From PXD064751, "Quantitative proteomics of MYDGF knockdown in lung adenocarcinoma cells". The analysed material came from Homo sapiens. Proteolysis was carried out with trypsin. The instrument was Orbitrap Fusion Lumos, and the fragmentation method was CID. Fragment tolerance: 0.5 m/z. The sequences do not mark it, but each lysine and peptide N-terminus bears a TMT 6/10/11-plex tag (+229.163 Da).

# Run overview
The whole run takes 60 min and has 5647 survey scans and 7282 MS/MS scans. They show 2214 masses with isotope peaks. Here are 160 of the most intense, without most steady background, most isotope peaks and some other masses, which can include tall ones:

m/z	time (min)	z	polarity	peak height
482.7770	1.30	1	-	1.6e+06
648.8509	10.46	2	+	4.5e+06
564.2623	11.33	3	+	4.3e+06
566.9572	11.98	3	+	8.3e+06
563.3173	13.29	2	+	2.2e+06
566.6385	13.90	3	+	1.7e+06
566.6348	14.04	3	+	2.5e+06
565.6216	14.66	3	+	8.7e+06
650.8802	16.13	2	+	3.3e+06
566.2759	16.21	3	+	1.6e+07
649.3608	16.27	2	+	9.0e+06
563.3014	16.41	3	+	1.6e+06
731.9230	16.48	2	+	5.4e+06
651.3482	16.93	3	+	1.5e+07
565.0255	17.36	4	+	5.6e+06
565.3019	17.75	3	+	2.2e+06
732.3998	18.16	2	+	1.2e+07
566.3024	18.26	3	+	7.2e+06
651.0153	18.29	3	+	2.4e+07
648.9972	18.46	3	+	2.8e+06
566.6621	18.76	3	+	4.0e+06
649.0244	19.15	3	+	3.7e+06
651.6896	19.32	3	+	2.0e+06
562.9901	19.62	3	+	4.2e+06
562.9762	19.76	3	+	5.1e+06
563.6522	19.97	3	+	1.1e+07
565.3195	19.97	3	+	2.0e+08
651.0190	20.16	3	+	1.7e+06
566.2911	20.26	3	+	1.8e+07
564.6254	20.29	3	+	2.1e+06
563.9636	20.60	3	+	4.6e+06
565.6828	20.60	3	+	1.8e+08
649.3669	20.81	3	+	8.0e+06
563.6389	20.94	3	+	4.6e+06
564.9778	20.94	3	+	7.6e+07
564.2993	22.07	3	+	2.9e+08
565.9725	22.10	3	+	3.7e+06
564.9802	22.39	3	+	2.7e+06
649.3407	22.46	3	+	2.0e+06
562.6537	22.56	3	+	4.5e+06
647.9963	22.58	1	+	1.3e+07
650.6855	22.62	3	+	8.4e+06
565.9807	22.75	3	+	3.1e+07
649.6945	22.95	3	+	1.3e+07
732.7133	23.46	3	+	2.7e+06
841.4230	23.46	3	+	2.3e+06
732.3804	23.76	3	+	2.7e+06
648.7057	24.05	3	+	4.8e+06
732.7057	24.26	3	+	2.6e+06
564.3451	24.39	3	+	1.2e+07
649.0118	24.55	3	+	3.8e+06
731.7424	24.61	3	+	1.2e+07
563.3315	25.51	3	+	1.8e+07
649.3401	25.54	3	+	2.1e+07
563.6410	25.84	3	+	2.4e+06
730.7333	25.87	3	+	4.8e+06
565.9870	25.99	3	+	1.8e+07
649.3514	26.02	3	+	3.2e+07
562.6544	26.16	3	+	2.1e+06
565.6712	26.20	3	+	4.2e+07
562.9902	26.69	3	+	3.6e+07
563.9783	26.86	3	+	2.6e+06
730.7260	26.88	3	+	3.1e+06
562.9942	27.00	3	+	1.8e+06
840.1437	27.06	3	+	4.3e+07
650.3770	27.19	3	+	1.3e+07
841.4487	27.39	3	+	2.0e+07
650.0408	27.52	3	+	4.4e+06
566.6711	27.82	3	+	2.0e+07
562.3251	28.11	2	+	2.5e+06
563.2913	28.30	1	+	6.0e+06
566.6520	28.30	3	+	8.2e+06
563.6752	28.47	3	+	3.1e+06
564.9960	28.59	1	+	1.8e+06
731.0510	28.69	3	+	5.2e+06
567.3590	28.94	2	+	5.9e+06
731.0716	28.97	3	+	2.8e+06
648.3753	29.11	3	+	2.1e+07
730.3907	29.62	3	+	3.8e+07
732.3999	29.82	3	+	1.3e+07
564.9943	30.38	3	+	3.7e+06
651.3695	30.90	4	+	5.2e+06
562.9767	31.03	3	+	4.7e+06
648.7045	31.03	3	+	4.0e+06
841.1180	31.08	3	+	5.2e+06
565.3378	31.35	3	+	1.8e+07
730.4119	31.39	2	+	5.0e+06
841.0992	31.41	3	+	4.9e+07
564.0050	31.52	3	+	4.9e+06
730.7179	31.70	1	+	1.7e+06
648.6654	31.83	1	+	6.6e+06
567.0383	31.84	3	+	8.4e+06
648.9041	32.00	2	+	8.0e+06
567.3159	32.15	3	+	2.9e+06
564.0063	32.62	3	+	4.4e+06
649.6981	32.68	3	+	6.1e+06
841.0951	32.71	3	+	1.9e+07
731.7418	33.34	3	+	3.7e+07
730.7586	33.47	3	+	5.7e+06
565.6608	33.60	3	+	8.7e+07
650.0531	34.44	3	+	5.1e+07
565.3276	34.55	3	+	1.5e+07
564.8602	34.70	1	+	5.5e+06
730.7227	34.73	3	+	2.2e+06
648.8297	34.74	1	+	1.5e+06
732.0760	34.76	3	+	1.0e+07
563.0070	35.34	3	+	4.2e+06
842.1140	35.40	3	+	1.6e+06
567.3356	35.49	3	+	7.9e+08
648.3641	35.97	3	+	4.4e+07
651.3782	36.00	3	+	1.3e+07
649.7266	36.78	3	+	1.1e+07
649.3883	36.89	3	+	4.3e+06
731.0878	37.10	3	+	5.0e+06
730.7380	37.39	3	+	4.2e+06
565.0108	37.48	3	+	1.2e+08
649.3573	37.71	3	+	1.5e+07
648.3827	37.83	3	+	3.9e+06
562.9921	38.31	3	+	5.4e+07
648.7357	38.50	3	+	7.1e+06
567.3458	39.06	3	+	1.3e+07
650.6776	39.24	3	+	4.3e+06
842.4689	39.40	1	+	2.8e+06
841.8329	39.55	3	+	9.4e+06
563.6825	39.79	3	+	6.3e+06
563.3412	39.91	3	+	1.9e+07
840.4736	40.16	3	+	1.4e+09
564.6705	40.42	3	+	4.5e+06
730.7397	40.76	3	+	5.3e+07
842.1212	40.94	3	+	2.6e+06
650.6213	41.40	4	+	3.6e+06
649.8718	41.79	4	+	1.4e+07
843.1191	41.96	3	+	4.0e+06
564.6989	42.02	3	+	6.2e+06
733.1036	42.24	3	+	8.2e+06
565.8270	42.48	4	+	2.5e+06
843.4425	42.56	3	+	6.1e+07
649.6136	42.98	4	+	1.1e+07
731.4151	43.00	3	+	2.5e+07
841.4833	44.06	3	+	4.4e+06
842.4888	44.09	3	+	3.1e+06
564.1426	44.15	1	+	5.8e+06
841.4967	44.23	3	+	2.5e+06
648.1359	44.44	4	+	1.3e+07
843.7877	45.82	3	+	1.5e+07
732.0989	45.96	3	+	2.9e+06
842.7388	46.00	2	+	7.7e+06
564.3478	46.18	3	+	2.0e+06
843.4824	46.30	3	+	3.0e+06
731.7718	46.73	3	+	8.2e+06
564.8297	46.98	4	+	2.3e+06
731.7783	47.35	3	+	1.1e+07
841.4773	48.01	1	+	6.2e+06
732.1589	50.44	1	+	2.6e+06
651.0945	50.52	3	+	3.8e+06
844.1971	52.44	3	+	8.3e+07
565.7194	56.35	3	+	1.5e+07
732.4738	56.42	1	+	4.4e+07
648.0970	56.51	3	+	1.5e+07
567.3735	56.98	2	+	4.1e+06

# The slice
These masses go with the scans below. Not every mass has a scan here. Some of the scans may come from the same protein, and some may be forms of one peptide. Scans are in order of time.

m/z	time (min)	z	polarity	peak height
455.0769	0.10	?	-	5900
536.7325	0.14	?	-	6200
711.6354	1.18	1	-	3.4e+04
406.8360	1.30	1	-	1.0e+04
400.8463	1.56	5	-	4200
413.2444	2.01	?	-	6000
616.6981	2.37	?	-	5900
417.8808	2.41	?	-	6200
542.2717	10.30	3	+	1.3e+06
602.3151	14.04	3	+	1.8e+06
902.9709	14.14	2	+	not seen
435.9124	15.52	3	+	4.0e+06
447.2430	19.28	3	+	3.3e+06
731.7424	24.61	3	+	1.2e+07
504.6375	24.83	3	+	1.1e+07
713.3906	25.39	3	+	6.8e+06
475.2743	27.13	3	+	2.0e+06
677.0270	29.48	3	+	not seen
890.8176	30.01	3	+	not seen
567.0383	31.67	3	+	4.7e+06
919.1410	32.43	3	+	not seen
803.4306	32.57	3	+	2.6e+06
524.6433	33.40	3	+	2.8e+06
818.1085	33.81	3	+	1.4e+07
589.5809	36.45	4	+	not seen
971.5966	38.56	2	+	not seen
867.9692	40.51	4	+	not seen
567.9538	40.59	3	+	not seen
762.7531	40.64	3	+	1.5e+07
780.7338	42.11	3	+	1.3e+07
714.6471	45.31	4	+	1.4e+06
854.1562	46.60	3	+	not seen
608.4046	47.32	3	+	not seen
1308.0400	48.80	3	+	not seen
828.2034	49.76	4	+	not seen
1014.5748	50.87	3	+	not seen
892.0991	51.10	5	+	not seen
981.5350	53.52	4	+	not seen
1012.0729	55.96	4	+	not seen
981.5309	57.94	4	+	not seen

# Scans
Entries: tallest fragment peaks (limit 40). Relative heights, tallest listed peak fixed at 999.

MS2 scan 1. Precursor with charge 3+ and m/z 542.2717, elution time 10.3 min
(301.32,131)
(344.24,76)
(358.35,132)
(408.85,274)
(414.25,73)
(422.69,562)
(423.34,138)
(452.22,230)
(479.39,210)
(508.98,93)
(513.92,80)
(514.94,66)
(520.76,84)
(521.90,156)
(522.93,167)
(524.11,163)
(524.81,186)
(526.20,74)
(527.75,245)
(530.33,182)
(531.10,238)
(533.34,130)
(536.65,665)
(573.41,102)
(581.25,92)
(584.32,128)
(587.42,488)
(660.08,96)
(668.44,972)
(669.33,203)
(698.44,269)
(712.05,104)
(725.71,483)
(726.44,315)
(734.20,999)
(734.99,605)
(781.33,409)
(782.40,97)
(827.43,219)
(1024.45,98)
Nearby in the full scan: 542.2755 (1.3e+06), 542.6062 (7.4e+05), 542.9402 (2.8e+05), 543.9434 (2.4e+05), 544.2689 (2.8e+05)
Ion assignments:
452.22 → y3 +M[Dioxidation]NR
581.25 → y4 +E
668.44 → y5 +S
781.33 → y6 +I
1024.45 → y8 +NE
344.24 → b1 +N
301.32 → b3++ +TR
358.35 → b4++ +N
422.69 → b5++ +E
479.39 → b6++ +I
522.93 → b7++ +S
587.42 → b8++ +E
725.71 → b10++ +M[Dioxidation]N
584.32 → b3-NH3
698.44 → b4-NH3
513.92 → b7-H2O++
660.08 → b9-H2O++
573.41 → a3
536.65 → prec-H2O+++
669.33 → y5 isotope
782.40 → y6 isotope
Possible identities:
1. NTRNEISEM[Dioxidation]NR: 0.85
From: Keratin, type II cytoskeletal 7 (KRT7, P08729) (or a close relative)

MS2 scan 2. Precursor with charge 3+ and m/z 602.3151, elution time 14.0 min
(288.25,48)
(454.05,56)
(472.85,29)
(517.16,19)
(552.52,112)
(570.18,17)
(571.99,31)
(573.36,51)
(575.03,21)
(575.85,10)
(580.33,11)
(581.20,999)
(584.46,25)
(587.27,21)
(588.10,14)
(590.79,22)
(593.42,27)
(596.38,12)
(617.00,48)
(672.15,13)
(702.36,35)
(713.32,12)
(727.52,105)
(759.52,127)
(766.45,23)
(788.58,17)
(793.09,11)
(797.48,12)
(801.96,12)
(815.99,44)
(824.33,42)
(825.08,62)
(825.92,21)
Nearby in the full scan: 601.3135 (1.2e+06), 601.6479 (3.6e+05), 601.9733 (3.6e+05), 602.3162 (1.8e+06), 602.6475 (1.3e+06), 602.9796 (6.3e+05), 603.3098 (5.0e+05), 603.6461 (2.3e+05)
Ion assignments:
288.25 → y2 +LR
472.85 → y7++
759.52 → b10++
815.99 → b11++ +L
Possible identities:
1. M[Oxidation]QQLDRENQELR: 0.90
From: FYVE and coiled-coil domain-containing protein 1 (FYCO1, Q9BQS8)

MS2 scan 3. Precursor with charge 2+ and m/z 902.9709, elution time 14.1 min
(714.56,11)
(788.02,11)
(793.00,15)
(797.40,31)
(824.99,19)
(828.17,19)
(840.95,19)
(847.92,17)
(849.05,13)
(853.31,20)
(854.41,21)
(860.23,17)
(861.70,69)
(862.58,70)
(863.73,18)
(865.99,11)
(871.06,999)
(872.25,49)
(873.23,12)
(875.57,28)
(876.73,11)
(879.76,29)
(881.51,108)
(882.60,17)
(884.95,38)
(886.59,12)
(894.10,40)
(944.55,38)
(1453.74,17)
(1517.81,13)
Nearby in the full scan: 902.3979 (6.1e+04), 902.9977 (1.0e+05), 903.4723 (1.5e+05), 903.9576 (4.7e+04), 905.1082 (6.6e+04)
Ion assignments:
944.55 → y7
861.70 → b5
1517.81 → b10
894.10 → prec-H2O++
Possible identities:
1. M[Oxidation]QQLDRENQELR: 0.90
From: FYVE and coiled-coil domain-containing protein 1 (FYCO1, Q9BQS8)

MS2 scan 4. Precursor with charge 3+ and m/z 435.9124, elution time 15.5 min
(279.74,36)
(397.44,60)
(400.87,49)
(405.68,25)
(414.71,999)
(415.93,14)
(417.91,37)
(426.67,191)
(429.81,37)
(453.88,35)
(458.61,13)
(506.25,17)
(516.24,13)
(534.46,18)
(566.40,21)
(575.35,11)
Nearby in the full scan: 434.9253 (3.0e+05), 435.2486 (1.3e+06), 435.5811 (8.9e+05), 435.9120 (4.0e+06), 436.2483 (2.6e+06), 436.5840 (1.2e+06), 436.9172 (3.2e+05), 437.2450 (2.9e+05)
Ion assignments: none
Possible identities: unidentified

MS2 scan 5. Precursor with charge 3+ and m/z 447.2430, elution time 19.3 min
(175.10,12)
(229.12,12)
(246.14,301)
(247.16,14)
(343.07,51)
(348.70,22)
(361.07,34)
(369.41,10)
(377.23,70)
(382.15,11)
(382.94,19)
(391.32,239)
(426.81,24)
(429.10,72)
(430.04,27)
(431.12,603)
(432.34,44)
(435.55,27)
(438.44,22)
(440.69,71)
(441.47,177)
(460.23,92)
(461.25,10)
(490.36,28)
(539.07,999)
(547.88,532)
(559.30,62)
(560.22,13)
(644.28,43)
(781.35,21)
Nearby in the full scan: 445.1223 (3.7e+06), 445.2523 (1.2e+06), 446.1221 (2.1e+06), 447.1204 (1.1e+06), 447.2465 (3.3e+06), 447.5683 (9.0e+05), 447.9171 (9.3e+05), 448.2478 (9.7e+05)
Ion assignments:
175.10 → y1 +R
246.14 → y2 +A
361.07 → y3 +D
460.23 → y4 +V
559.30 → y5 +V
348.70 → y6++ +H
644.28 → b3 +NWN
781.35 → b4 +H
391.32 → b4++
440.69 → b5++ +V
547.88 → b7++ +VD
343.07 → y3-H2O
441.47 → prec-H2O+++
461.25 → y4 isotope
560.22 → y5 isotope
Possible identities:
1. NWNHVVDAR: 0.99
From: SIN3-HDAC complex-associated factor (SINHCAF, Q9NP50)

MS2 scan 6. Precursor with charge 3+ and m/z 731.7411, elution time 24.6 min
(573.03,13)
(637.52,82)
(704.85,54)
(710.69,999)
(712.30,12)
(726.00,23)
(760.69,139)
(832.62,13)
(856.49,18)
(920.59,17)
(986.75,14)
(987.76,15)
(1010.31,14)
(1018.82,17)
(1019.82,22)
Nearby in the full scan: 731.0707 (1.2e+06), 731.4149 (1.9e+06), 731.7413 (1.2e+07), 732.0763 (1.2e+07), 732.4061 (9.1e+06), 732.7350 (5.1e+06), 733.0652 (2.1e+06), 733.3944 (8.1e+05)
Ion assignments:
637.52 → y8++
726.00 → prec-H2O+++
Possible identities:
1. TITM[Oxidation]LDEQKEQLNR: 0.90
From: Synaptosomal-associated protein 23 (SNAP23, O00161)

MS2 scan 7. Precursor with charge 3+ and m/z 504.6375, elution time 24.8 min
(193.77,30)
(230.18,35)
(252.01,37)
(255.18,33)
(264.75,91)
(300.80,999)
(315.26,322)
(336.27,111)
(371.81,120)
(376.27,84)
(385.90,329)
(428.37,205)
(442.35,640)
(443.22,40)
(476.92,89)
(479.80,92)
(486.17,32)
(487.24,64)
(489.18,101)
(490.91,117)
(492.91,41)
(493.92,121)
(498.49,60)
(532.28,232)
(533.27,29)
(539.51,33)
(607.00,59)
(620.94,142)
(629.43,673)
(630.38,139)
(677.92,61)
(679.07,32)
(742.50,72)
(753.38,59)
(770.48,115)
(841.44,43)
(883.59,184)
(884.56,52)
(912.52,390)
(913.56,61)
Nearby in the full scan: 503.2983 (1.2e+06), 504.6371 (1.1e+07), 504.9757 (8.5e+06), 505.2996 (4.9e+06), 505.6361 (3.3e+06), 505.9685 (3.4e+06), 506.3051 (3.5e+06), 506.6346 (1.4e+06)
Ion assignments: none
Possible identities: unknown

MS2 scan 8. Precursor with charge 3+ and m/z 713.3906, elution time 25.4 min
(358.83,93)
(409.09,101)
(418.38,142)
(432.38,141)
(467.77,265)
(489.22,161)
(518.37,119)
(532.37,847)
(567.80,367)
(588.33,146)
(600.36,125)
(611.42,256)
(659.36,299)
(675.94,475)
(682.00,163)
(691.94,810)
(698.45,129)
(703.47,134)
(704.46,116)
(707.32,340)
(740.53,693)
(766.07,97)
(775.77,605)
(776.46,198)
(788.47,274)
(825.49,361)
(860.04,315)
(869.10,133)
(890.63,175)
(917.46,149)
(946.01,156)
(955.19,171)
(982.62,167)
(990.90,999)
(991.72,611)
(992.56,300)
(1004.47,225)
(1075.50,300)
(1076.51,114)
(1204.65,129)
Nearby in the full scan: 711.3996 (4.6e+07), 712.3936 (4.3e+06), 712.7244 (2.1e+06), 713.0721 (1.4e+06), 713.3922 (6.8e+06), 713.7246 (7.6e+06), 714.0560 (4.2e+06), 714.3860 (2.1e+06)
Ion assignments:
489.22 → y4
588.33 → y5 +V
659.36 → y6 +A
788.47 → y7 +E
917.46 → y8 +E
1004.47 → y9 +S
1075.50 → y10 +A
1204.65 → y11 +E
890.63 → y14++ +KFA
358.83 → b2++ +EK
432.38 → b3++ +F
467.77 → b4++ +A
532.37 → b5++ +E
567.80 → b6++ +A
611.42 → b7++ +S
675.94 → b8++ +E
740.53 → b9++ +E
775.77 → b10++ +A
825.49 → b11++ +V
869.10 → b12++ +S
982.62 → b14++ +VQ
698.45 → b2-H2O
860.04 → b12-H2O++
707.32 → prec-H2O+++
1076.51 → y10 isotope
Possible identities:
1. EKFAEASEEAVSVQR: 0.99
From: CAP-Gly domain-containing linker protein 1 (CLIP1, P30622)

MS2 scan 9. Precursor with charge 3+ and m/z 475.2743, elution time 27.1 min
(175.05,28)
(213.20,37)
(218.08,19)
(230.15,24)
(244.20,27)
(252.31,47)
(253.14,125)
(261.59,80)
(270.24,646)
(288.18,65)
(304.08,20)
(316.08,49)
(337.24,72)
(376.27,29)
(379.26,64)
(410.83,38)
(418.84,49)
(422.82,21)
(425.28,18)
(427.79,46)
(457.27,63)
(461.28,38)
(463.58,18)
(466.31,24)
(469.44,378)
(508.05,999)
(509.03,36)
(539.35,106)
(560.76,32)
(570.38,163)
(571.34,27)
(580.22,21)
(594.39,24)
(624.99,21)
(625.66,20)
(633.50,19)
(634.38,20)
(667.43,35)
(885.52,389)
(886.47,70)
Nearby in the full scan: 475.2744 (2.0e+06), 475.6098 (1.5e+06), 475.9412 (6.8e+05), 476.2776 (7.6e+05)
Ion assignments:
175.05 → y1 +R
288.18 → y2 +I
425.28 → y3 +H
213.20 → y3++
539.35 → y4 +N
379.26 → y5++ +W[Dioxidation]
253.14 → y5+++
427.79 → y6++ +P
457.27 → b2 +LN
570.38 → b3 +I
667.43 → b4 +P
885.52 → b5 +W[Dioxidation]
261.59 → y4-NH3++ or y4-H2O++
270.24 → y4++ or y2-H2O
469.44 → prec-H2O+++
571.34 → b3 isotope
886.47 → b5 isotope
Possible identities:
1. LNIPW[Dioxidation]NHIR: 0.90
From: L-aminoadipate-semialdehyde dehydrogenase-phosphopantetheinyl transferase (AASDHPPT, Q9NRN7)

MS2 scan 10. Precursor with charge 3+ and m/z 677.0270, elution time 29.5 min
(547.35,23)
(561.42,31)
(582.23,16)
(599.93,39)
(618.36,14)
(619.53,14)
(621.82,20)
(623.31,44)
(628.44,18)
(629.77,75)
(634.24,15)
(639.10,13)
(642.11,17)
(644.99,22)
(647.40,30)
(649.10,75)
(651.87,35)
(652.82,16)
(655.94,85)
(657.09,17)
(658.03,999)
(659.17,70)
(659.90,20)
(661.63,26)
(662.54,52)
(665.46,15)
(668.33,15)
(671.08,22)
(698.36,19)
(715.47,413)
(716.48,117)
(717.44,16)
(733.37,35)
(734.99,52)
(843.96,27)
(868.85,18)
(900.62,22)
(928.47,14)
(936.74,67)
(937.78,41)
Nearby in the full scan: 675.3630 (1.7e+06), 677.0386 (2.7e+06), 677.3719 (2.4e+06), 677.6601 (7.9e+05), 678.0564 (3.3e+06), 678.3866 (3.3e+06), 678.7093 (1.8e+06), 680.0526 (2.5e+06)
Ion assignments:
547.35 → y3 +NGK
715.47 → y5 +PA
734.99 → y11++
843.96 → y12++ +W[Dioxidation]
561.42 → b2 +LW[Dioxidation]
733.37 → b4 +GD
658.03 → b8++
716.48 → y5 isotope
Possible identities:
1. LW[Dioxidation]GDRYFDPANGK: 0.90
From: Elongation factor 2 (EEF2, P13639)

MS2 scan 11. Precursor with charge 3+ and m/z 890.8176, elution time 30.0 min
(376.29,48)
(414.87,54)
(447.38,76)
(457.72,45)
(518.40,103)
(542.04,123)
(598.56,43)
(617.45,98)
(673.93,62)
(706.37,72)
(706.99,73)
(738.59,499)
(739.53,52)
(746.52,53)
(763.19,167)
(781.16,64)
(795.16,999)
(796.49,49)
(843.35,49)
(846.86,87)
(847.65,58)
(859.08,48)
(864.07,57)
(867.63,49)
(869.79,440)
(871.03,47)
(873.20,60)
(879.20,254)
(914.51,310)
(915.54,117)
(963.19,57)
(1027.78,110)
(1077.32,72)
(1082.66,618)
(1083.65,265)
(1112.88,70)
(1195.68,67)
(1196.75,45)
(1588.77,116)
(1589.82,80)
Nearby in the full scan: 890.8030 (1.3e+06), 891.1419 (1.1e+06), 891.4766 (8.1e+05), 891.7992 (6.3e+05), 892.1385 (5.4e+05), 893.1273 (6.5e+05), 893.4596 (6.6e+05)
Ion assignments:
376.29 → y1 +K
447.38 → y2 +A
518.40 → y3 +A
617.45 → y4 +V
746.52 → y5 +E
914.51 → y7 +PA
457.72 → y7++
1082.66 → y9 +PA
542.04 → y9++
1195.68 → y10 +L
598.56 → y10++
414.87 → b5++
673.93 → b9++
738.59 → b10++ +E
1588.77 → b11 +L
795.16 → b11++
843.35 → b12++ +P
879.20 → b13++ +A
963.19 → b15++ +PA
1027.78 → b16++ +E
1077.32 → b17++ +V
1112.88 → b18++ +A
915.54 → y7 isotope
1083.65 → y9 isotope
1196.75 → y10 isotope
1589.82 → b11 isotope
Possible identities:
1. ARQQDEEM[Oxidation]LELPAPAEVAAK: 0.99
From: DNA mismatch repair protein Mlh1 (MLH1, P40692)

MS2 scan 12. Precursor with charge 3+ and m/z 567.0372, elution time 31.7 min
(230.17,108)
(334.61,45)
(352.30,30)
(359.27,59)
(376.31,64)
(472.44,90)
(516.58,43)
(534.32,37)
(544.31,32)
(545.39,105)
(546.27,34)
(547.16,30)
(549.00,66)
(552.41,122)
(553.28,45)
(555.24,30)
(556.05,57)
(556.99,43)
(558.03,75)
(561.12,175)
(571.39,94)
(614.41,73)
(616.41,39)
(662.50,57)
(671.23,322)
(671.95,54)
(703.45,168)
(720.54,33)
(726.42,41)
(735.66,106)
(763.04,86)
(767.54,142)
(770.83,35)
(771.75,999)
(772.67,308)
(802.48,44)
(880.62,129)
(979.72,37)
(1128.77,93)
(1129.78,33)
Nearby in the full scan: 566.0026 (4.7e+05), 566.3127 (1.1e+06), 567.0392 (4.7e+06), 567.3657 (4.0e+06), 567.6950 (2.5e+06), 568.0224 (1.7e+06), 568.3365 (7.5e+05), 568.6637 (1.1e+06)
Ion assignments:
376.31 → y1 +K
720.54 → y4 +STR
516.58 → y7++ +VLV
1128.77 → y8 +P
614.41 → y9++ +V
671.23 → y10++ +I
359.27 → b1 +E
472.44 → b2 +I
571.39 → b3 +V
767.54 → b5 +PV
880.62 → b6 +L
979.72 → b7 +V
616.41 → y3-NH3
703.45 → y4-NH3
556.05 → y8-H2O++
561.12 → prec-H2O+++
1129.78 → y8 isotope
Possible identities:
1. EIVPVLVSTRK: 0.99
From: Acetyl-CoA acetyltransferase, cytosolic (ACAT2, Q9BWD1)

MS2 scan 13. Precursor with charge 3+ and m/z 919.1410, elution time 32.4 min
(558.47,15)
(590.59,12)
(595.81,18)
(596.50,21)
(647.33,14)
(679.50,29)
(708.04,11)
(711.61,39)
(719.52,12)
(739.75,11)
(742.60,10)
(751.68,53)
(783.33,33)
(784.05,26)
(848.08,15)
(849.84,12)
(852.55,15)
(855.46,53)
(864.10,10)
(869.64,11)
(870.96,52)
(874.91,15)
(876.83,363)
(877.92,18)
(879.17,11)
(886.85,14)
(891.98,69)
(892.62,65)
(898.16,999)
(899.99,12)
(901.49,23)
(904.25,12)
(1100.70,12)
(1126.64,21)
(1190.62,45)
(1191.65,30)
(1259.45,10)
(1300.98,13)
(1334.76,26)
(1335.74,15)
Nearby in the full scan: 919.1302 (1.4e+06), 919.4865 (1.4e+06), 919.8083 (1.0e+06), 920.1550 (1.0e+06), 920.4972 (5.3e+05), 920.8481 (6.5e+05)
Ion assignments:
1190.62 → y10
1334.76 → y12 +GS
711.61 → b10++
783.33 → b12++ +GS
1191.65 → y10 isotope
1335.74 → y12 isotope
Possible identities:
1. TRMQAQAM[Dioxidation]LEGSPQLNM[Oxidation]VGLFR: 0.20
2. TRM[Dioxidation]QAQAMLEGSPQLNM[Oxidation]VGLFR: 0.15
The peaks do not settle the modification site.
From: Mitochondrial adenyl nucleotide antiporter SLC25A24 (SLC25A24, Q6NUK1), if the peptide is right

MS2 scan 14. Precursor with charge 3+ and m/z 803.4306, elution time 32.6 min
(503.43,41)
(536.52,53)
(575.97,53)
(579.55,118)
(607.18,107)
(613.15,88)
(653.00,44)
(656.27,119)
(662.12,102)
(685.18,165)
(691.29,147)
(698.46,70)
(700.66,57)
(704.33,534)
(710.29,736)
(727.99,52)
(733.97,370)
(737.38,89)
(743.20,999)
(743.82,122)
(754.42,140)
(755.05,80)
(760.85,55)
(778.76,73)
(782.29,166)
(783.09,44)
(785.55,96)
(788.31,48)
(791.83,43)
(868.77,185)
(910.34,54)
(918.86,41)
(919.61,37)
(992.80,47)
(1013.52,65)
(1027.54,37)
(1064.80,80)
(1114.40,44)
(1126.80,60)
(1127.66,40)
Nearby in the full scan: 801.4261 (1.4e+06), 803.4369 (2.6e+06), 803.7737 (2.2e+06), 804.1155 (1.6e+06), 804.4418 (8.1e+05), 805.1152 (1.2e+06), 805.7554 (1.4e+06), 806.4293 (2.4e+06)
Ion assignments:
698.46 → y10++
785.55 → b5
1013.52 → b7 +VE
575.97 → b8++ +H
868.77 → b11++ +KVE
579.55 → b11+++
613.15 → b12+++ +T
992.80 → b13++ +F
662.12 → b13+++
691.29 → b14+++ +S
1064.80 → b15++ +G
710.29 → b15+++
743.20 → b16+++ +V
Possible identities:
1. AQQNNVEHKVETFSGVY: 0.90
From: Small ribosomal subunit protein eS7 (RPS7, P62081)

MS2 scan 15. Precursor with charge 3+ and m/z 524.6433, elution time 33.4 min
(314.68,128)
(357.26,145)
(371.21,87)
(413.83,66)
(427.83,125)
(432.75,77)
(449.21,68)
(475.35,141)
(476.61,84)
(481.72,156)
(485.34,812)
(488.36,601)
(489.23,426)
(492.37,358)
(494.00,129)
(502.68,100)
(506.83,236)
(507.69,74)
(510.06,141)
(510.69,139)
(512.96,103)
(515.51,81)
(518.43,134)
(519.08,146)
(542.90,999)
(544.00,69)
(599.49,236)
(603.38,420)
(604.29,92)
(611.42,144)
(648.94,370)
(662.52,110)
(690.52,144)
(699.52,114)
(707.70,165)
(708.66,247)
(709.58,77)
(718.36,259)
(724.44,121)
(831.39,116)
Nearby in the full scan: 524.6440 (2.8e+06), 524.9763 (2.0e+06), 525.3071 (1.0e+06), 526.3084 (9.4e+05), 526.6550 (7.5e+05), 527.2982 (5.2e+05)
Ion assignments:
488.36 → y4
603.38 → y5 +D
718.36 → y6 +D
831.39 → y7 +L
314.68 → b3++ +RQN
371.21 → b4++ +L
427.83 → b5++ +L
485.34 → b6++ +D
542.90 → b7++ +D
599.49 → b8++ +L
648.94 → b9++ +V
699.52 → b10++ +T
357.26 → y3-H2O
611.42 → b3-NH3
724.44 → b4-NH3
690.52 → b10-H2O++
604.29 → y5 isotope
Possible identities:
1. RQNLLDDLVTR: 0.99
From: Syntaxin-8 (STX8, Q9UNK0)

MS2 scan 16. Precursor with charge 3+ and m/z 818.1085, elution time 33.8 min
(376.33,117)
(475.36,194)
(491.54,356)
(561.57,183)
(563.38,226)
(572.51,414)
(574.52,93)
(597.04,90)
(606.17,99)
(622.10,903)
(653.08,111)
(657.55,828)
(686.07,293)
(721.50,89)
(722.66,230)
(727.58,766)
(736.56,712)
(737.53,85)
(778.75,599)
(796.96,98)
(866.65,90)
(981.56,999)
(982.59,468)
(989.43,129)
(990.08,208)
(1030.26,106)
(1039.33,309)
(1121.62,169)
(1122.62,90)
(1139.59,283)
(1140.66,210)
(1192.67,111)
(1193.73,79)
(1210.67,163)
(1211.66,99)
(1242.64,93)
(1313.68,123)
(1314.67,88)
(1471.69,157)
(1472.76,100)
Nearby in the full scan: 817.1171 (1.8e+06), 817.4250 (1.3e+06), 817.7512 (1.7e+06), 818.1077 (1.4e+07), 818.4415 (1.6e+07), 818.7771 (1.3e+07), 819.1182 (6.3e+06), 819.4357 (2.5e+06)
Ion assignments:
376.33 → y1 +K
475.36 → y2 +V
574.52 → y3 +V
721.50 → y4 +F
981.56 → y6 +PM[Dioxidation]
491.54 → y6++
1139.59 → y8 +GT
1210.67 → y9 +A
606.17 → y9++
722.66 → y17+++
572.51 → b8++
1242.64 → b9 +V
622.10 → b9++
1313.68 → b10 +A
657.55 → b10++
686.07 → b11++ +G
1471.69 → b12 +T
736.56 → b12++
866.65 → b14++ +PM[Dioxidation]
989.43 → b16++ +FV
1039.33 → b17++ +V
1121.62 → y8-H2O
1192.67 → y9-H2O
597.04 → y9-H2O++
727.58 → b12-H2O++
982.59 → y6 isotope
1140.66 → y8 isotope
1193.73 → y9-H2O isotope
1211.66 → y9 isotope
1314.67 → b10 isotope
1472.76 → b12 isotope
Possible identities:
1. GHVFEESQVAGTPM[Dioxidation]FVVK: 0.90
From: Elongation factor 2 (EEF2, P13639)

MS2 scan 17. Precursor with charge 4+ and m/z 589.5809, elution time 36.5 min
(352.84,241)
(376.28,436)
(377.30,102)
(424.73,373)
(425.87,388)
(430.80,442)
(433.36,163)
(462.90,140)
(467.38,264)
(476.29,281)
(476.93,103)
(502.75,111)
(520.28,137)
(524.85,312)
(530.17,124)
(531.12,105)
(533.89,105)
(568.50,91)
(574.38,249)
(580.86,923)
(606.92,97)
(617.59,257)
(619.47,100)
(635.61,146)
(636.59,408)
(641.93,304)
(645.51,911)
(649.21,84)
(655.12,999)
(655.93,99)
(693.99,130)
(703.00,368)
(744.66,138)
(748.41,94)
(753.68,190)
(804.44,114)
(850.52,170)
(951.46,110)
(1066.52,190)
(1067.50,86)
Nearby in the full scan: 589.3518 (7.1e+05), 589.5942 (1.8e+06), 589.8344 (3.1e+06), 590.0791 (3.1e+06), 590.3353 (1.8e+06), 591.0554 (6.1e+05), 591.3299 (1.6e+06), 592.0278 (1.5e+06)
Ion assignments: none
Possible identities: not identified

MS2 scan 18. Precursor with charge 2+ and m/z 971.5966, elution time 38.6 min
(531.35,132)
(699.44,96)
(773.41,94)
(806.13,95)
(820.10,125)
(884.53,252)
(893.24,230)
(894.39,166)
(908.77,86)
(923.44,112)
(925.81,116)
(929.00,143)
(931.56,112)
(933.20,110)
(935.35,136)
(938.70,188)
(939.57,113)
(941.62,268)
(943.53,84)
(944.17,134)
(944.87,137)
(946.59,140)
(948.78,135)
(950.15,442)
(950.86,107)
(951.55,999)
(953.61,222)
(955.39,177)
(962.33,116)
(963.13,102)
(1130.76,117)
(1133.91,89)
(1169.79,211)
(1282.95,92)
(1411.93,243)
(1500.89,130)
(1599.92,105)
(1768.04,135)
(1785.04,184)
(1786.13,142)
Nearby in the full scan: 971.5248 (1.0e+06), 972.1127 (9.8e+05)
Ion assignments:
531.35 → y5
773.41 → y7 +LE
1130.76 → y8 +K
1500.89 → y11 +EQL
1599.92 → y12 +V
699.44 → b4
1169.79 → b6 +LK
1282.95 → b7 +L
1411.93 → b8 +E
820.10 → b11++ +AGV
1768.04 → b12 +E
884.53 → b12++
Possible identities:
1. LVEQLKLEAGVER: 0.99
From: Guanine nucleotide-binding protein G(I)/G(S)/G(O) subunit gamma-10 (GNG10, P50151)

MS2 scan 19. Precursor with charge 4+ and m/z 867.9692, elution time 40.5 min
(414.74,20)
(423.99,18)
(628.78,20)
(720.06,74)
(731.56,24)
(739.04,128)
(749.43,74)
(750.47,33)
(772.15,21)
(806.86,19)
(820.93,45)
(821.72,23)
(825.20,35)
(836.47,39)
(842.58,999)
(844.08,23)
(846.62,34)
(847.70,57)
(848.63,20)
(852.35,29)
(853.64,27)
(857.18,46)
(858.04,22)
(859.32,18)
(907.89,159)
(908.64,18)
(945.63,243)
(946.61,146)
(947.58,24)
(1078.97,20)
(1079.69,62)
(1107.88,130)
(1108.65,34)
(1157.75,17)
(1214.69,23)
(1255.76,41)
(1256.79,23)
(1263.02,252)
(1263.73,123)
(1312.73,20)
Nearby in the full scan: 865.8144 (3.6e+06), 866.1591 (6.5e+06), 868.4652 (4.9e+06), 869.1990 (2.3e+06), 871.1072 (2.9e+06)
Ion assignments:
857.18 → y13++
1078.97 → y17++
1107.88 → y18++ +G
739.04 → y18+++
1263.02 → y22++
842.58 → y22+++
907.89 → y24+++ +PV
749.43 → b5
846.62 → b6 +P
945.63 → b7 +V
1255.76 → b11
1312.73 → b12 +G
731.56 → b5-H2O
750.47 → b5 isotope
946.61 → b7 isotope
1256.79 → b11 isotope
Possible identities:
1. ASFITPVPGGVGPM[Oxidation]TVAM[Dioxidation]LMQSTVESAKR: 0.20
2. ASFITPVPGGVGPMTVAM[Dioxidation]LM[Oxidation]QSTVESAKR: 0.10
3. ASFITPVPGGVGPM[Dioxidation]TVAMLM[Oxidation]QSTVESAKR: 0.05
The peaks do not settle the modification site.
From: C-1-tetrahydrofolate synthase, cytoplasmic (MTHFD1, P11586), if the peptide is right

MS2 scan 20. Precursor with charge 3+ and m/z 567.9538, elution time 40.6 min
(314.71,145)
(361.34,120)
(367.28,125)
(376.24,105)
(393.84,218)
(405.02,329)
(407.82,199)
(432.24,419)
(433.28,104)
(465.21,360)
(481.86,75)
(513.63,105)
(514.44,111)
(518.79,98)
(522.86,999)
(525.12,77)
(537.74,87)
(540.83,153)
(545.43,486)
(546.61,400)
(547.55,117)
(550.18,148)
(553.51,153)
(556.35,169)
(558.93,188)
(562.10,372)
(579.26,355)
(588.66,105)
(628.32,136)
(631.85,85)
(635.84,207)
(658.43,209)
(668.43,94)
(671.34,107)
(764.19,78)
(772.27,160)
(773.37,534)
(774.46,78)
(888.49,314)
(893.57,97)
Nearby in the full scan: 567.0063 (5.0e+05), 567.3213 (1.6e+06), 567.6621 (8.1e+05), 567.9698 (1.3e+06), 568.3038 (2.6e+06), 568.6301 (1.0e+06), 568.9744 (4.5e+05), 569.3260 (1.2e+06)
Ion assignments:
361.34 → y2 +WR
432.24 → y3 +A
545.43 → y4 +L
658.43 → y5 +L
773.37 → y6 +D
888.49 → y7 +D
537.74 → y8++ +W
668.43 → y10++ +M[Oxidation]N
367.28 → b1 +H
628.32 → b3 +M[Oxidation]N
314.71 → b3++
407.82 → b4++ +W
465.21 → b5++ +D
522.86 → b6++ +D
579.26 → b7++ +L
635.84 → b8++ +L
671.34 → b9++ +A
764.19 → b10++ +W
562.10 → prec-H2O+++
433.28 → y3 isotope
774.46 → y6 isotope
Possible identities:
1. HM[Oxidation]NWDDLLAWR: 0.99
From: Ribosomal protein S6 kinase beta-2 (RPS6KB2, Q9UBS0)

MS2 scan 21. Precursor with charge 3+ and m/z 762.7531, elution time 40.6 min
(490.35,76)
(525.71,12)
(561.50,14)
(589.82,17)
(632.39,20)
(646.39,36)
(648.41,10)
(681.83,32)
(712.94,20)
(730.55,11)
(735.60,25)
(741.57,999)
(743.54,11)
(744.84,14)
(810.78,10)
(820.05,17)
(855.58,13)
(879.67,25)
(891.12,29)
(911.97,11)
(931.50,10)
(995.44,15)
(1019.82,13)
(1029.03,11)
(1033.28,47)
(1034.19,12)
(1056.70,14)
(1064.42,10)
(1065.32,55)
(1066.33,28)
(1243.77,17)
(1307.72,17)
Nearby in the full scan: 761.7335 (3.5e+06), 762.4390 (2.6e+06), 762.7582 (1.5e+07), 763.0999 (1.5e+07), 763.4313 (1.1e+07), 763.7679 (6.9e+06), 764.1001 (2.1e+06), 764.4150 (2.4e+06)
Ion assignments:
646.39 → b9++
681.83 → b10++ +A
Possible identities:
1. GYGKDAAGIAM[Oxidation]EAIAFAR: 0.99
From: Signal recognition particle receptor subunit alpha (SRPRA, P08240)

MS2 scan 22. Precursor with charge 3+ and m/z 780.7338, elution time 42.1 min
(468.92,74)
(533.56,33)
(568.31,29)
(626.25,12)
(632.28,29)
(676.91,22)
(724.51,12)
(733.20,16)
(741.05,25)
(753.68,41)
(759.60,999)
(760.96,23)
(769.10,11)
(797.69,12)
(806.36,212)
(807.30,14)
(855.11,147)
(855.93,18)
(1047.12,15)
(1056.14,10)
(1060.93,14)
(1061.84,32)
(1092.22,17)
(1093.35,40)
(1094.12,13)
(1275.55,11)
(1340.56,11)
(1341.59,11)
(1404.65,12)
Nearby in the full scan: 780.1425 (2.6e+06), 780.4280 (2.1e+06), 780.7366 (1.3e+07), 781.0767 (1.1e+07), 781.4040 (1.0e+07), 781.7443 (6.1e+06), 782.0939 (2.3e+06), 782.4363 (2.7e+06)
Ion assignments:
632.28 → y4
1275.55 → y9
1404.65 → y10 +E
468.92 → b4++
533.56 → b5++ +E
676.91 → b7++ +WT
741.05 → b8++ +Q
855.11 → b10++ +LD
Possible identities:
1. SFKDEWTQLDM[Oxidation]FYR: 0.99
From: L-aminoadipate-semialdehyde dehydrogenase-phosphopantetheinyl transferase (AASDHPPT, Q9NRN7)

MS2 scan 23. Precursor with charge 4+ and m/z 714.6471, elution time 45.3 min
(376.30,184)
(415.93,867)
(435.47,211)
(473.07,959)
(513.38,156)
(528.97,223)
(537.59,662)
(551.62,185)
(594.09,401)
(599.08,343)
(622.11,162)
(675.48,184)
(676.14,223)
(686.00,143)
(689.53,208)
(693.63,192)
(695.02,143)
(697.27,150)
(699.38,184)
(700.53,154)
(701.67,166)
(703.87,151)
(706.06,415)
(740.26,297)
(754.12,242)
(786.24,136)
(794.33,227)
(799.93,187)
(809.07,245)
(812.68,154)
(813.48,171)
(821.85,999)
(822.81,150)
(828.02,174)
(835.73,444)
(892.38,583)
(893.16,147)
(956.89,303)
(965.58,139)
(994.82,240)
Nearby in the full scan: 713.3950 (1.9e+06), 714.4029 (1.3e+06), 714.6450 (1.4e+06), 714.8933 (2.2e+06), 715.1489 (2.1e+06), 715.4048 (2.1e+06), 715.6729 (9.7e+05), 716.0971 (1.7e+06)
Ion assignments:
376.30 → y1 +K
415.93 → y3++ +PK
473.07 → y4++ +N
537.59 → y5++ +E
594.09 → y6++ +L
675.48 → y7++ +Y
821.85 → y9++ +M[Dioxidation]E
513.38 → b3 +GII
699.38 → b4 +W
689.53 → b10++
754.12 → b11++ +E
835.73 → b12++ +Y
892.38 → b13++ +L
956.89 → b14++ +E
599.08 → b9-H2O++
812.68 → y9-H2O++ or y3-H2O
Possible identities:
1. GIIWGEDTLM[Dioxidation]EYLENPKK: 0.85
From: Cytochrome c (CYCS, P99999)

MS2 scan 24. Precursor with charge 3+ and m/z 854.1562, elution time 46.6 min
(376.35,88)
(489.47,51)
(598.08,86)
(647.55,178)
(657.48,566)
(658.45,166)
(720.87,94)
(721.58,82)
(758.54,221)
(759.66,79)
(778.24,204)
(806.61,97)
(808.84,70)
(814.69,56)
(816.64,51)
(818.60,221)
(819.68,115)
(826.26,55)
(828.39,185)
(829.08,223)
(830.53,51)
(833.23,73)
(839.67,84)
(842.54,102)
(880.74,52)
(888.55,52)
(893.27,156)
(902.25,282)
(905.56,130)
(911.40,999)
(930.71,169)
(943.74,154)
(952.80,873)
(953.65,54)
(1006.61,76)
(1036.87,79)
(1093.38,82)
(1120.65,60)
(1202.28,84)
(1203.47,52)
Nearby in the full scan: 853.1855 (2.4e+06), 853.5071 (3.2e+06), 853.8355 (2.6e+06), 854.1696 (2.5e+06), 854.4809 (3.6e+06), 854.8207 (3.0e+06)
Ion assignments:
376.35 → y1 +K
489.47 → y2 +I
657.48 → y4 +PA
758.54 → y5 +T
905.56 → y6 +F
1006.61 → y7 +T
1120.65 → y8 +N
598.08 → b9++
647.55 → b10++ +V
720.87 → b11++ +F
778.24 → b12++ +N
828.39 → b13++ +T
902.25 → b14++ +F
952.80 → b15++ +T
1036.87 → b17++ +PA
1093.38 → b18++ +I
888.55 → y6-NH3
893.27 → b14-H2O++
943.74 → b15-H2O++
658.45 → y4 isotope
759.66 → y5 isotope
Possible identities:
1. SGRPTFFTAVFNTFTPAIK: 0.99
From: Rho guanine nucleotide exchange factor 10 (ARHGEF10, O15013)

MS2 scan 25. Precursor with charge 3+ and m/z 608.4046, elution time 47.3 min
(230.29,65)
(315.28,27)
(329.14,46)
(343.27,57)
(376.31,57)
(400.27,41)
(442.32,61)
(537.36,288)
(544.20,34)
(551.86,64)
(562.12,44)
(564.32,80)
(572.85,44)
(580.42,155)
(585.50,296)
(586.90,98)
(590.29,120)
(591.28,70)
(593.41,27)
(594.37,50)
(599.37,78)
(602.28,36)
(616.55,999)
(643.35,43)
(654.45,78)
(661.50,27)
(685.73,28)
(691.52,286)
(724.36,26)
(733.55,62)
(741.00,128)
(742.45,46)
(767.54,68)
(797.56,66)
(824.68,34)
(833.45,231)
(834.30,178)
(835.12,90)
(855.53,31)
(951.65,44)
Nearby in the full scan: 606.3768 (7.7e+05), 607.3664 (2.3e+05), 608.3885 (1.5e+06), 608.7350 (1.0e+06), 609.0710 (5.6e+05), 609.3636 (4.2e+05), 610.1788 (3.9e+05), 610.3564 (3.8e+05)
Ion assignments:
376.31 → y1 +K
585.50 → y8++
691.52 → y10++ +PD
741.00 → y11++ +V
343.27 → b1 +L
442.32 → b2 +V
654.45 → b4 +PD
767.54 → b5 +L
951.65 → b7 +LA
Possible identities:
1. LVPDLLAIVQRK: 0.99
From: HEAT repeat-containing protein 1 (HEATR1, Q9H583)

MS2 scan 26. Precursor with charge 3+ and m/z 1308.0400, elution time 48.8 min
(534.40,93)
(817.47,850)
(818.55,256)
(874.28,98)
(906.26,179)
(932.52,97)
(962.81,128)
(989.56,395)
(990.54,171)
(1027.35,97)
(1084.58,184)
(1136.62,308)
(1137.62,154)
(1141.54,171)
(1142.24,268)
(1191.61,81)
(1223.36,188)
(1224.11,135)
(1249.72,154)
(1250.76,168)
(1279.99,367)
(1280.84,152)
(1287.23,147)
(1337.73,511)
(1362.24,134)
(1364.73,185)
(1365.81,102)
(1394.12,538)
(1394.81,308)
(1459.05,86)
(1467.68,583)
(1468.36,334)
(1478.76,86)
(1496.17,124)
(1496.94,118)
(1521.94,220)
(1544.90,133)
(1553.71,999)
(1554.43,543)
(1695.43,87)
Ion assignments:
534.40 → y3 +TGK
817.47 → y6 +PSV
932.52 → y7 +D
989.56 → y8 +G
1136.62 → y9 +F
1249.72 → y10 +L
1364.73 → y11 +D
906.26 → b11++
962.81 → b12++ +I
1084.58 → b14++ +QD
1141.54 → b15++ +D
1223.36 → b16++ +Y
1279.99 → b17++ +L
1394.12 → b19++ +DL
1467.68 → b20++ +F
1496.17 → b21++ +G
1553.71 → b22++ +D
818.55 → y6 isotope
990.54 → y8 isotope
1137.62 → y9 isotope
1365.81 → y11 isotope
Possible identities:
1. KILLEM[Oxidation]GEFFQIQDDYLDLFGDPSVTGK: 0.90
From: Farnesyl pyrophosphate synthase (FDPS, P14324)

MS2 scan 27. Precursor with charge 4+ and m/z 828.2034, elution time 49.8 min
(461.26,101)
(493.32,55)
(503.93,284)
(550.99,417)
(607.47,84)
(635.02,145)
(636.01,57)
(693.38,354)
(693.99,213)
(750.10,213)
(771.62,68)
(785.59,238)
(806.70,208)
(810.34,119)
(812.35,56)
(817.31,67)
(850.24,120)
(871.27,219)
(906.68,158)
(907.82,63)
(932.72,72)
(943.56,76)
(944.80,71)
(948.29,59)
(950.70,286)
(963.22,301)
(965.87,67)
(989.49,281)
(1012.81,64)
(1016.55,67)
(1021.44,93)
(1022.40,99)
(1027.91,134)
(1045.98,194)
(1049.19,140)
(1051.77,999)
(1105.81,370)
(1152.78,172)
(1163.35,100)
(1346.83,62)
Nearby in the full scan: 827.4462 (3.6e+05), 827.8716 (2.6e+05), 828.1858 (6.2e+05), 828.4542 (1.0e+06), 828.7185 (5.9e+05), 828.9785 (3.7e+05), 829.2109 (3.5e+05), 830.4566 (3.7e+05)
Ion assignments:
461.26 → y5
503.93 → y9++
635.02 → y11++ +FD
785.59 → y14++ +ATE
963.22 → y17++ +LIE
1049.19 → y19++ +GD
1105.81 → y20++ +L
1163.35 → y21++ +D
932.72 → y23+++ +LK
965.87 → y24+++ +V
493.32 → b5++
550.99 → b6++ +D
607.47 → b7++ +L
693.38 → b9++ +GD
806.70 → b11++ +LI
871.27 → b12++ +E
1021.44 → b15++ +ATE
1152.78 → b17++ +FD
950.70 → b21+++
1022.40 → b24+++ +GTG
1045.98 → b25+++ +A
948.29 → b14-H2O++
1012.81 → b15-H2O++
750.10 → y13++ or b10++
850.24 → y15++ or y8
906.68 → y16++ or b13++
989.49 → y9-NH3 or y25+++
Possible identities:
1. DAVLKDLGDLIEATEFDRLFEGTGAR: 0.99
From: TELO2-interacting protein 2 (TTI2, Q6NXR4)

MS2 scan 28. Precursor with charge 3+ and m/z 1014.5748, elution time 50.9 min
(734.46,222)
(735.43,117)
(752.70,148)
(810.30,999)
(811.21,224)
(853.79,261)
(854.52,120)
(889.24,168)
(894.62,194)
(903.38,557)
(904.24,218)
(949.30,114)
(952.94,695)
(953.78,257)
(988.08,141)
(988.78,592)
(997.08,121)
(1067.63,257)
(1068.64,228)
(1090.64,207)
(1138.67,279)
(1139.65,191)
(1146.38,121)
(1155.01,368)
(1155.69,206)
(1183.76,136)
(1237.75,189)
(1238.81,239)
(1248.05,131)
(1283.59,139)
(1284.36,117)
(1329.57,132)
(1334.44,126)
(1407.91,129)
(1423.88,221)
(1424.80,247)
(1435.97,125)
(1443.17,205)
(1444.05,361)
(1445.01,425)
Ion assignments:
734.46 → y4
1067.63 → y7 +GFQ[Deamidated]
1138.67 → y8 +A
1237.75 → y9 +V
1423.88 → y11 +SV
752.70 → b9++
810.30 → b10++ +D
853.79 → b11++ +S
903.38 → b12++ +V
952.94 → b13++ +V
988.08 → b14++ +A
1155.01 → b17++ +GFQ[Deamidated]
1248.05 → b18++ +W
1283.59 → b19++ +A
1238.81 → b18-H2O++
735.43 → y4 isotope
1139.65 → y8 isotope
1424.80 → y11 isotope
Possible identities:
1. GVQYLNEIKDSVVAGFQ[Deamidated]WATK: 0.85
From: Elongation factor 2 (EEF2, P13639)

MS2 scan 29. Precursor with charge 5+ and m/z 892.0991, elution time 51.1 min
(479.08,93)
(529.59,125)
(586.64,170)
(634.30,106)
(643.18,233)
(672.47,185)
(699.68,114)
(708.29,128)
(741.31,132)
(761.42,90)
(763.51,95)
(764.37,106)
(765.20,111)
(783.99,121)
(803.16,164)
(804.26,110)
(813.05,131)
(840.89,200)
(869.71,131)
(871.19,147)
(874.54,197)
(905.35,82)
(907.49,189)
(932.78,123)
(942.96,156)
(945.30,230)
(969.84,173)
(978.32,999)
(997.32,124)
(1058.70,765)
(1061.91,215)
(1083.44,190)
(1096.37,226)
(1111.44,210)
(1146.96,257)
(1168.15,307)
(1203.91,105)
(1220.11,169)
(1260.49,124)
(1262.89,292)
Ion assignments:
672.47 → y4
479.08 → y6++ +RQ
529.59 → y7++ +T
586.64 → y8++ +N
699.68 → y10++ +LI
763.51 → y11++ +Q
813.05 → y12++ +V
869.71 → y13++ +I
969.84 → y15++ +EA
1168.15 → y20++
932.78 → b15++
997.32 → b16++ +E
1111.44 → b18++ +EV
1146.96 → b19++ +A
1203.91 → b21++ +GG
1260.49 → b22++ +I
1083.44 → y18++ or b8
Possible identities:
1. VIVVWVGTNNHENTAEEVAGGIEAIVQLINTRQPQAK: 0.99
From: Platelet-activating factor acetylhydrolase IB subunit alpha2 (PAFAH1B2, P68402)

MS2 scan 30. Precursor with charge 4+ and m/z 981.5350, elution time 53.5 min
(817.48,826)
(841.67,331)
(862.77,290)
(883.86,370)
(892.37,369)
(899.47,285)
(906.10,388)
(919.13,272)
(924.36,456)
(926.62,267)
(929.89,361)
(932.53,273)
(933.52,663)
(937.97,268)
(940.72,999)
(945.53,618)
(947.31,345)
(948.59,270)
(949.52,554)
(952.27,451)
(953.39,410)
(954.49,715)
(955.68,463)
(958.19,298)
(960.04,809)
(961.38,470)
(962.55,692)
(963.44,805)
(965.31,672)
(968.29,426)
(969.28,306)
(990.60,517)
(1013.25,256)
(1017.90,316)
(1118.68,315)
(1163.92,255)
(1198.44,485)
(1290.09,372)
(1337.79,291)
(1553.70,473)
Ion assignments:
817.48 → y6
932.53 → y7 +D
926.62 → b4
906.10 → b11++
962.55 → b12++ +I
1553.70 → b22++
Possible identities:
1. KILLEM[Oxidation]GEFFQIQDDYLDLFGDPSVTGK isolated at M+1: 0.55
From: Farnesyl pyrophosphate synthase (FDPS, P14324), if the peptide is right

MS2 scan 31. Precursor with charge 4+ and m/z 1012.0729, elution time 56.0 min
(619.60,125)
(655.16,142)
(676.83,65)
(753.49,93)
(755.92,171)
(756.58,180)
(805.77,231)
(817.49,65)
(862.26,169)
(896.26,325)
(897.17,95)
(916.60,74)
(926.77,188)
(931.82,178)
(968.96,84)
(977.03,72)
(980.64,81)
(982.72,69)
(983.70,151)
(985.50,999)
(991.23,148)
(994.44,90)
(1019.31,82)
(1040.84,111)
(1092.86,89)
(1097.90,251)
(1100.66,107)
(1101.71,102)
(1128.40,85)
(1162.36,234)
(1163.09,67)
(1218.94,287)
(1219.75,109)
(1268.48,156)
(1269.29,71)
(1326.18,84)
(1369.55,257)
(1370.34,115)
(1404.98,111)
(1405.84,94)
Ion assignments:
817.49 → y5
676.83 → y9++
896.26 → y13++
1040.84 → y16++ +AFA
1097.90 → y17++ +N
1162.36 → y18++ +E
1218.94 → y19++ +L
1268.48 → y20++ +V
1326.18 → y21++ +D
1369.55 → y22++ +S
1404.98 → y23++ +A
982.72 → y24+++ +H
753.49 → b5
916.60 → b6 +Y
1100.66 → b8 +LA
619.60 → b9++ +H
655.16 → b10++ +A
755.92 → b12++ +SD
805.77 → b13++ +V
862.26 → b14++ +L
926.77 → b15++ +E
983.70 → b16++ +N
1019.31 → b17++ +A
1092.86 → b18++ +F
1128.40 → b19++ +A
Possible identities:
1. LLALIYLAHASDVLENAFAPLLDEQYDLATKR: 0.99
From: Golgi phosphoprotein 3 (GOLPH3, Q9H4A6)

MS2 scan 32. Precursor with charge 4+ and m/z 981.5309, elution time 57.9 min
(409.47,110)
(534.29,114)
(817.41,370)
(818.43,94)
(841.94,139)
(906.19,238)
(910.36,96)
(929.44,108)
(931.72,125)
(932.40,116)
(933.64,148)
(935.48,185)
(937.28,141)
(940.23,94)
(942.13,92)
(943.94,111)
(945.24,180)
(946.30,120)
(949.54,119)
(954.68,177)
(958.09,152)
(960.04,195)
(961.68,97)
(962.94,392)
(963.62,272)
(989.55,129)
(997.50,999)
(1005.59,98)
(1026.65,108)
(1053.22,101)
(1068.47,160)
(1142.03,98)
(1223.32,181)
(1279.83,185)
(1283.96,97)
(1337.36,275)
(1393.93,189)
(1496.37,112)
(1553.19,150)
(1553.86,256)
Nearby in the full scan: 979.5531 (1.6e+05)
Ion assignments:
534.29 → y3 +TGK
817.41 → y6 +PSV
409.47 → y6++
932.40 → y7 +D
989.55 → y8 +G
841.94 → b10++
906.19 → b11++ +Q
962.94 → b12++ +I
1026.65 → b13++ +Q
1142.03 → b15++ +DD
1223.32 → b16++ +Y
1279.83 → b17++ +L
1337.36 → b18++ +D
1393.93 → b19++ +L
1553.19 → b22++ +FGD
818.43 → y6 isotope
Possible identities:
1. KILLEM[Oxidation]GEFFQIQDDYLDLFGDPSVTGK isolated at M+1: 0.90
From: Farnesyl pyrophosphate synthase (FDPS, P14324)

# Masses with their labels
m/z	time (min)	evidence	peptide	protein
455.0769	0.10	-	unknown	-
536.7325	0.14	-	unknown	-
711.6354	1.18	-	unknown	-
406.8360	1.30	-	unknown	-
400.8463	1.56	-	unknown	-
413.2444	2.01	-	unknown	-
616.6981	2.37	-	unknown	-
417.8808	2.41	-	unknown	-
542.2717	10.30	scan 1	NTRNEISEM[Dioxidation]NR	KRT7 (or a close relative)
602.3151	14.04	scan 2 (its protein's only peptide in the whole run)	M[Oxidation]QQLDRENQELR	FYCO1 (rests on one peptide)
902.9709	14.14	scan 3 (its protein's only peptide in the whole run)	M[Oxidation]QQLDRENQELR	FYCO1 (rests on one peptide)
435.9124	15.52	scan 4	unknown	-
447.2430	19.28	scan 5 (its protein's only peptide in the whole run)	NWNHVVDAR	SINHCAF (rests on one peptide)
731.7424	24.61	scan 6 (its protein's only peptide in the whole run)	TITM[Oxidation]LDEQKEQLNR	SNAP23 (rests on one peptide)
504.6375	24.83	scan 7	unknown	-
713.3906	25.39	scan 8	EKFAEASEEAVSVQR	CLIP1
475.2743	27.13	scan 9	LNIPW[Dioxidation]NHIR	AASDHPPT
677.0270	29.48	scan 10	LW[Dioxidation]GDRYFDPANGK	EEF2
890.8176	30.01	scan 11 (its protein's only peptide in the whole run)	ARQQDEEM[Oxidation]LELPAPAEVAAK	MLH1 (rests on one peptide)
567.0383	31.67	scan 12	EIVPVLVSTRK	ACAT2
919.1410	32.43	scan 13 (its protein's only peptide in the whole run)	TRMQAQAM[Dioxidation]LEGSPQLNM[Oxidation]VGLFR (only a guess)	SLC25A24, if the peptide is right (rests on one peptide)
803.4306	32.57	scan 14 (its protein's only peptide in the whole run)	AQQNNVEHKVETFSGVY	RPS7 (rests on one peptide)
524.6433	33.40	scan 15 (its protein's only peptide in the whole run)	RQNLLDDLVTR	STX8 (rests on one peptide)
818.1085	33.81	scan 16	GHVFEESQVAGTPM[Dioxidation]FVVK	EEF2
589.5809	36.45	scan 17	unknown	-
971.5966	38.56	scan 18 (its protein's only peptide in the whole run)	LVEQLKLEAGVER	GNG10 (rests on one peptide)
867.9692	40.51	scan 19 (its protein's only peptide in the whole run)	ASFITPVPGGVGPM[Oxidation]TVAM[Dioxidation]LMQSTVESAKR (only a guess)	MTHFD1, if the peptide is right (rests on one peptide)
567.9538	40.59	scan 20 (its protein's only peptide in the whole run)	HM[Oxidation]NWDDLLAWR	RPS6KB2 (rests on one peptide)
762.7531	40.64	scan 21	GYGKDAAGIAM[Oxidation]EAIAFAR	SRPRA
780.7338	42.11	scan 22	SFKDEWTQLDM[Oxidation]FYR	AASDHPPT
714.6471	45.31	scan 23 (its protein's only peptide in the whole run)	GIIWGEDTLM[Dioxidation]EYLENPKK	CYCS (rests on one peptide)
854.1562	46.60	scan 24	SGRPTFFTAVFNTFTPAIK	ARHGEF10
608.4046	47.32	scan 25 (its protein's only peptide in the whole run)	LVPDLLAIVQRK	HEATR1 (rests on one peptide)
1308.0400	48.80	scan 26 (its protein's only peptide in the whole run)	KILLEM[Oxidation]GEFFQIQDDYLDLFGDPSVTGK	FDPS (rests on one peptide)
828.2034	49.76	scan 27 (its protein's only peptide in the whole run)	DAVLKDLGDLIEATEFDRLFEGTGAR	TTI2 (rests on one peptide)
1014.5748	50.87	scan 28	GVQYLNEIKDSVVAGFQ[Deamidated]WATK	EEF2
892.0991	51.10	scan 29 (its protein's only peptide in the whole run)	VIVVWVGTNNHENTAEEVAGGIEAIVQLINTRQPQAK	PAFAH1B2 (rests on one peptide)
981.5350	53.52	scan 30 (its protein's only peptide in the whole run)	KILLEM[Oxidation]GEFFQIQDDYLDLFGDPSVTGK isolated at M+1 (uncertain)	FDPS, if the peptide is right (rests on one peptide)
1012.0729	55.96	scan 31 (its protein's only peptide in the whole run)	LLALIYLAHASDVLENAFAPLLDEQYDLATKR	GOLPH3 (rests on one peptide)
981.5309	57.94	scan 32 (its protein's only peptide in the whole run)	KILLEM[Oxidation]GEFFQIQDDYLDLFGDPSVTGK isolated at M+1	FDPS (rests on one peptide)

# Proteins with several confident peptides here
- Scans 9 and 22: 2 peptides of L-aminoadipate-semialdehyde dehydrogenase-phosphopantetheinyl transferase (AASDHPPT, Q9NRN7). These scans cover residues 75-83 and 162-175 of its 309 residues.
- Scans 10, 16 and 28: 3 peptides of Elongation factor 2 (EEF2, P13639). These scans cover residues 260-272, 668-688 and 768-785 of its 858 residues.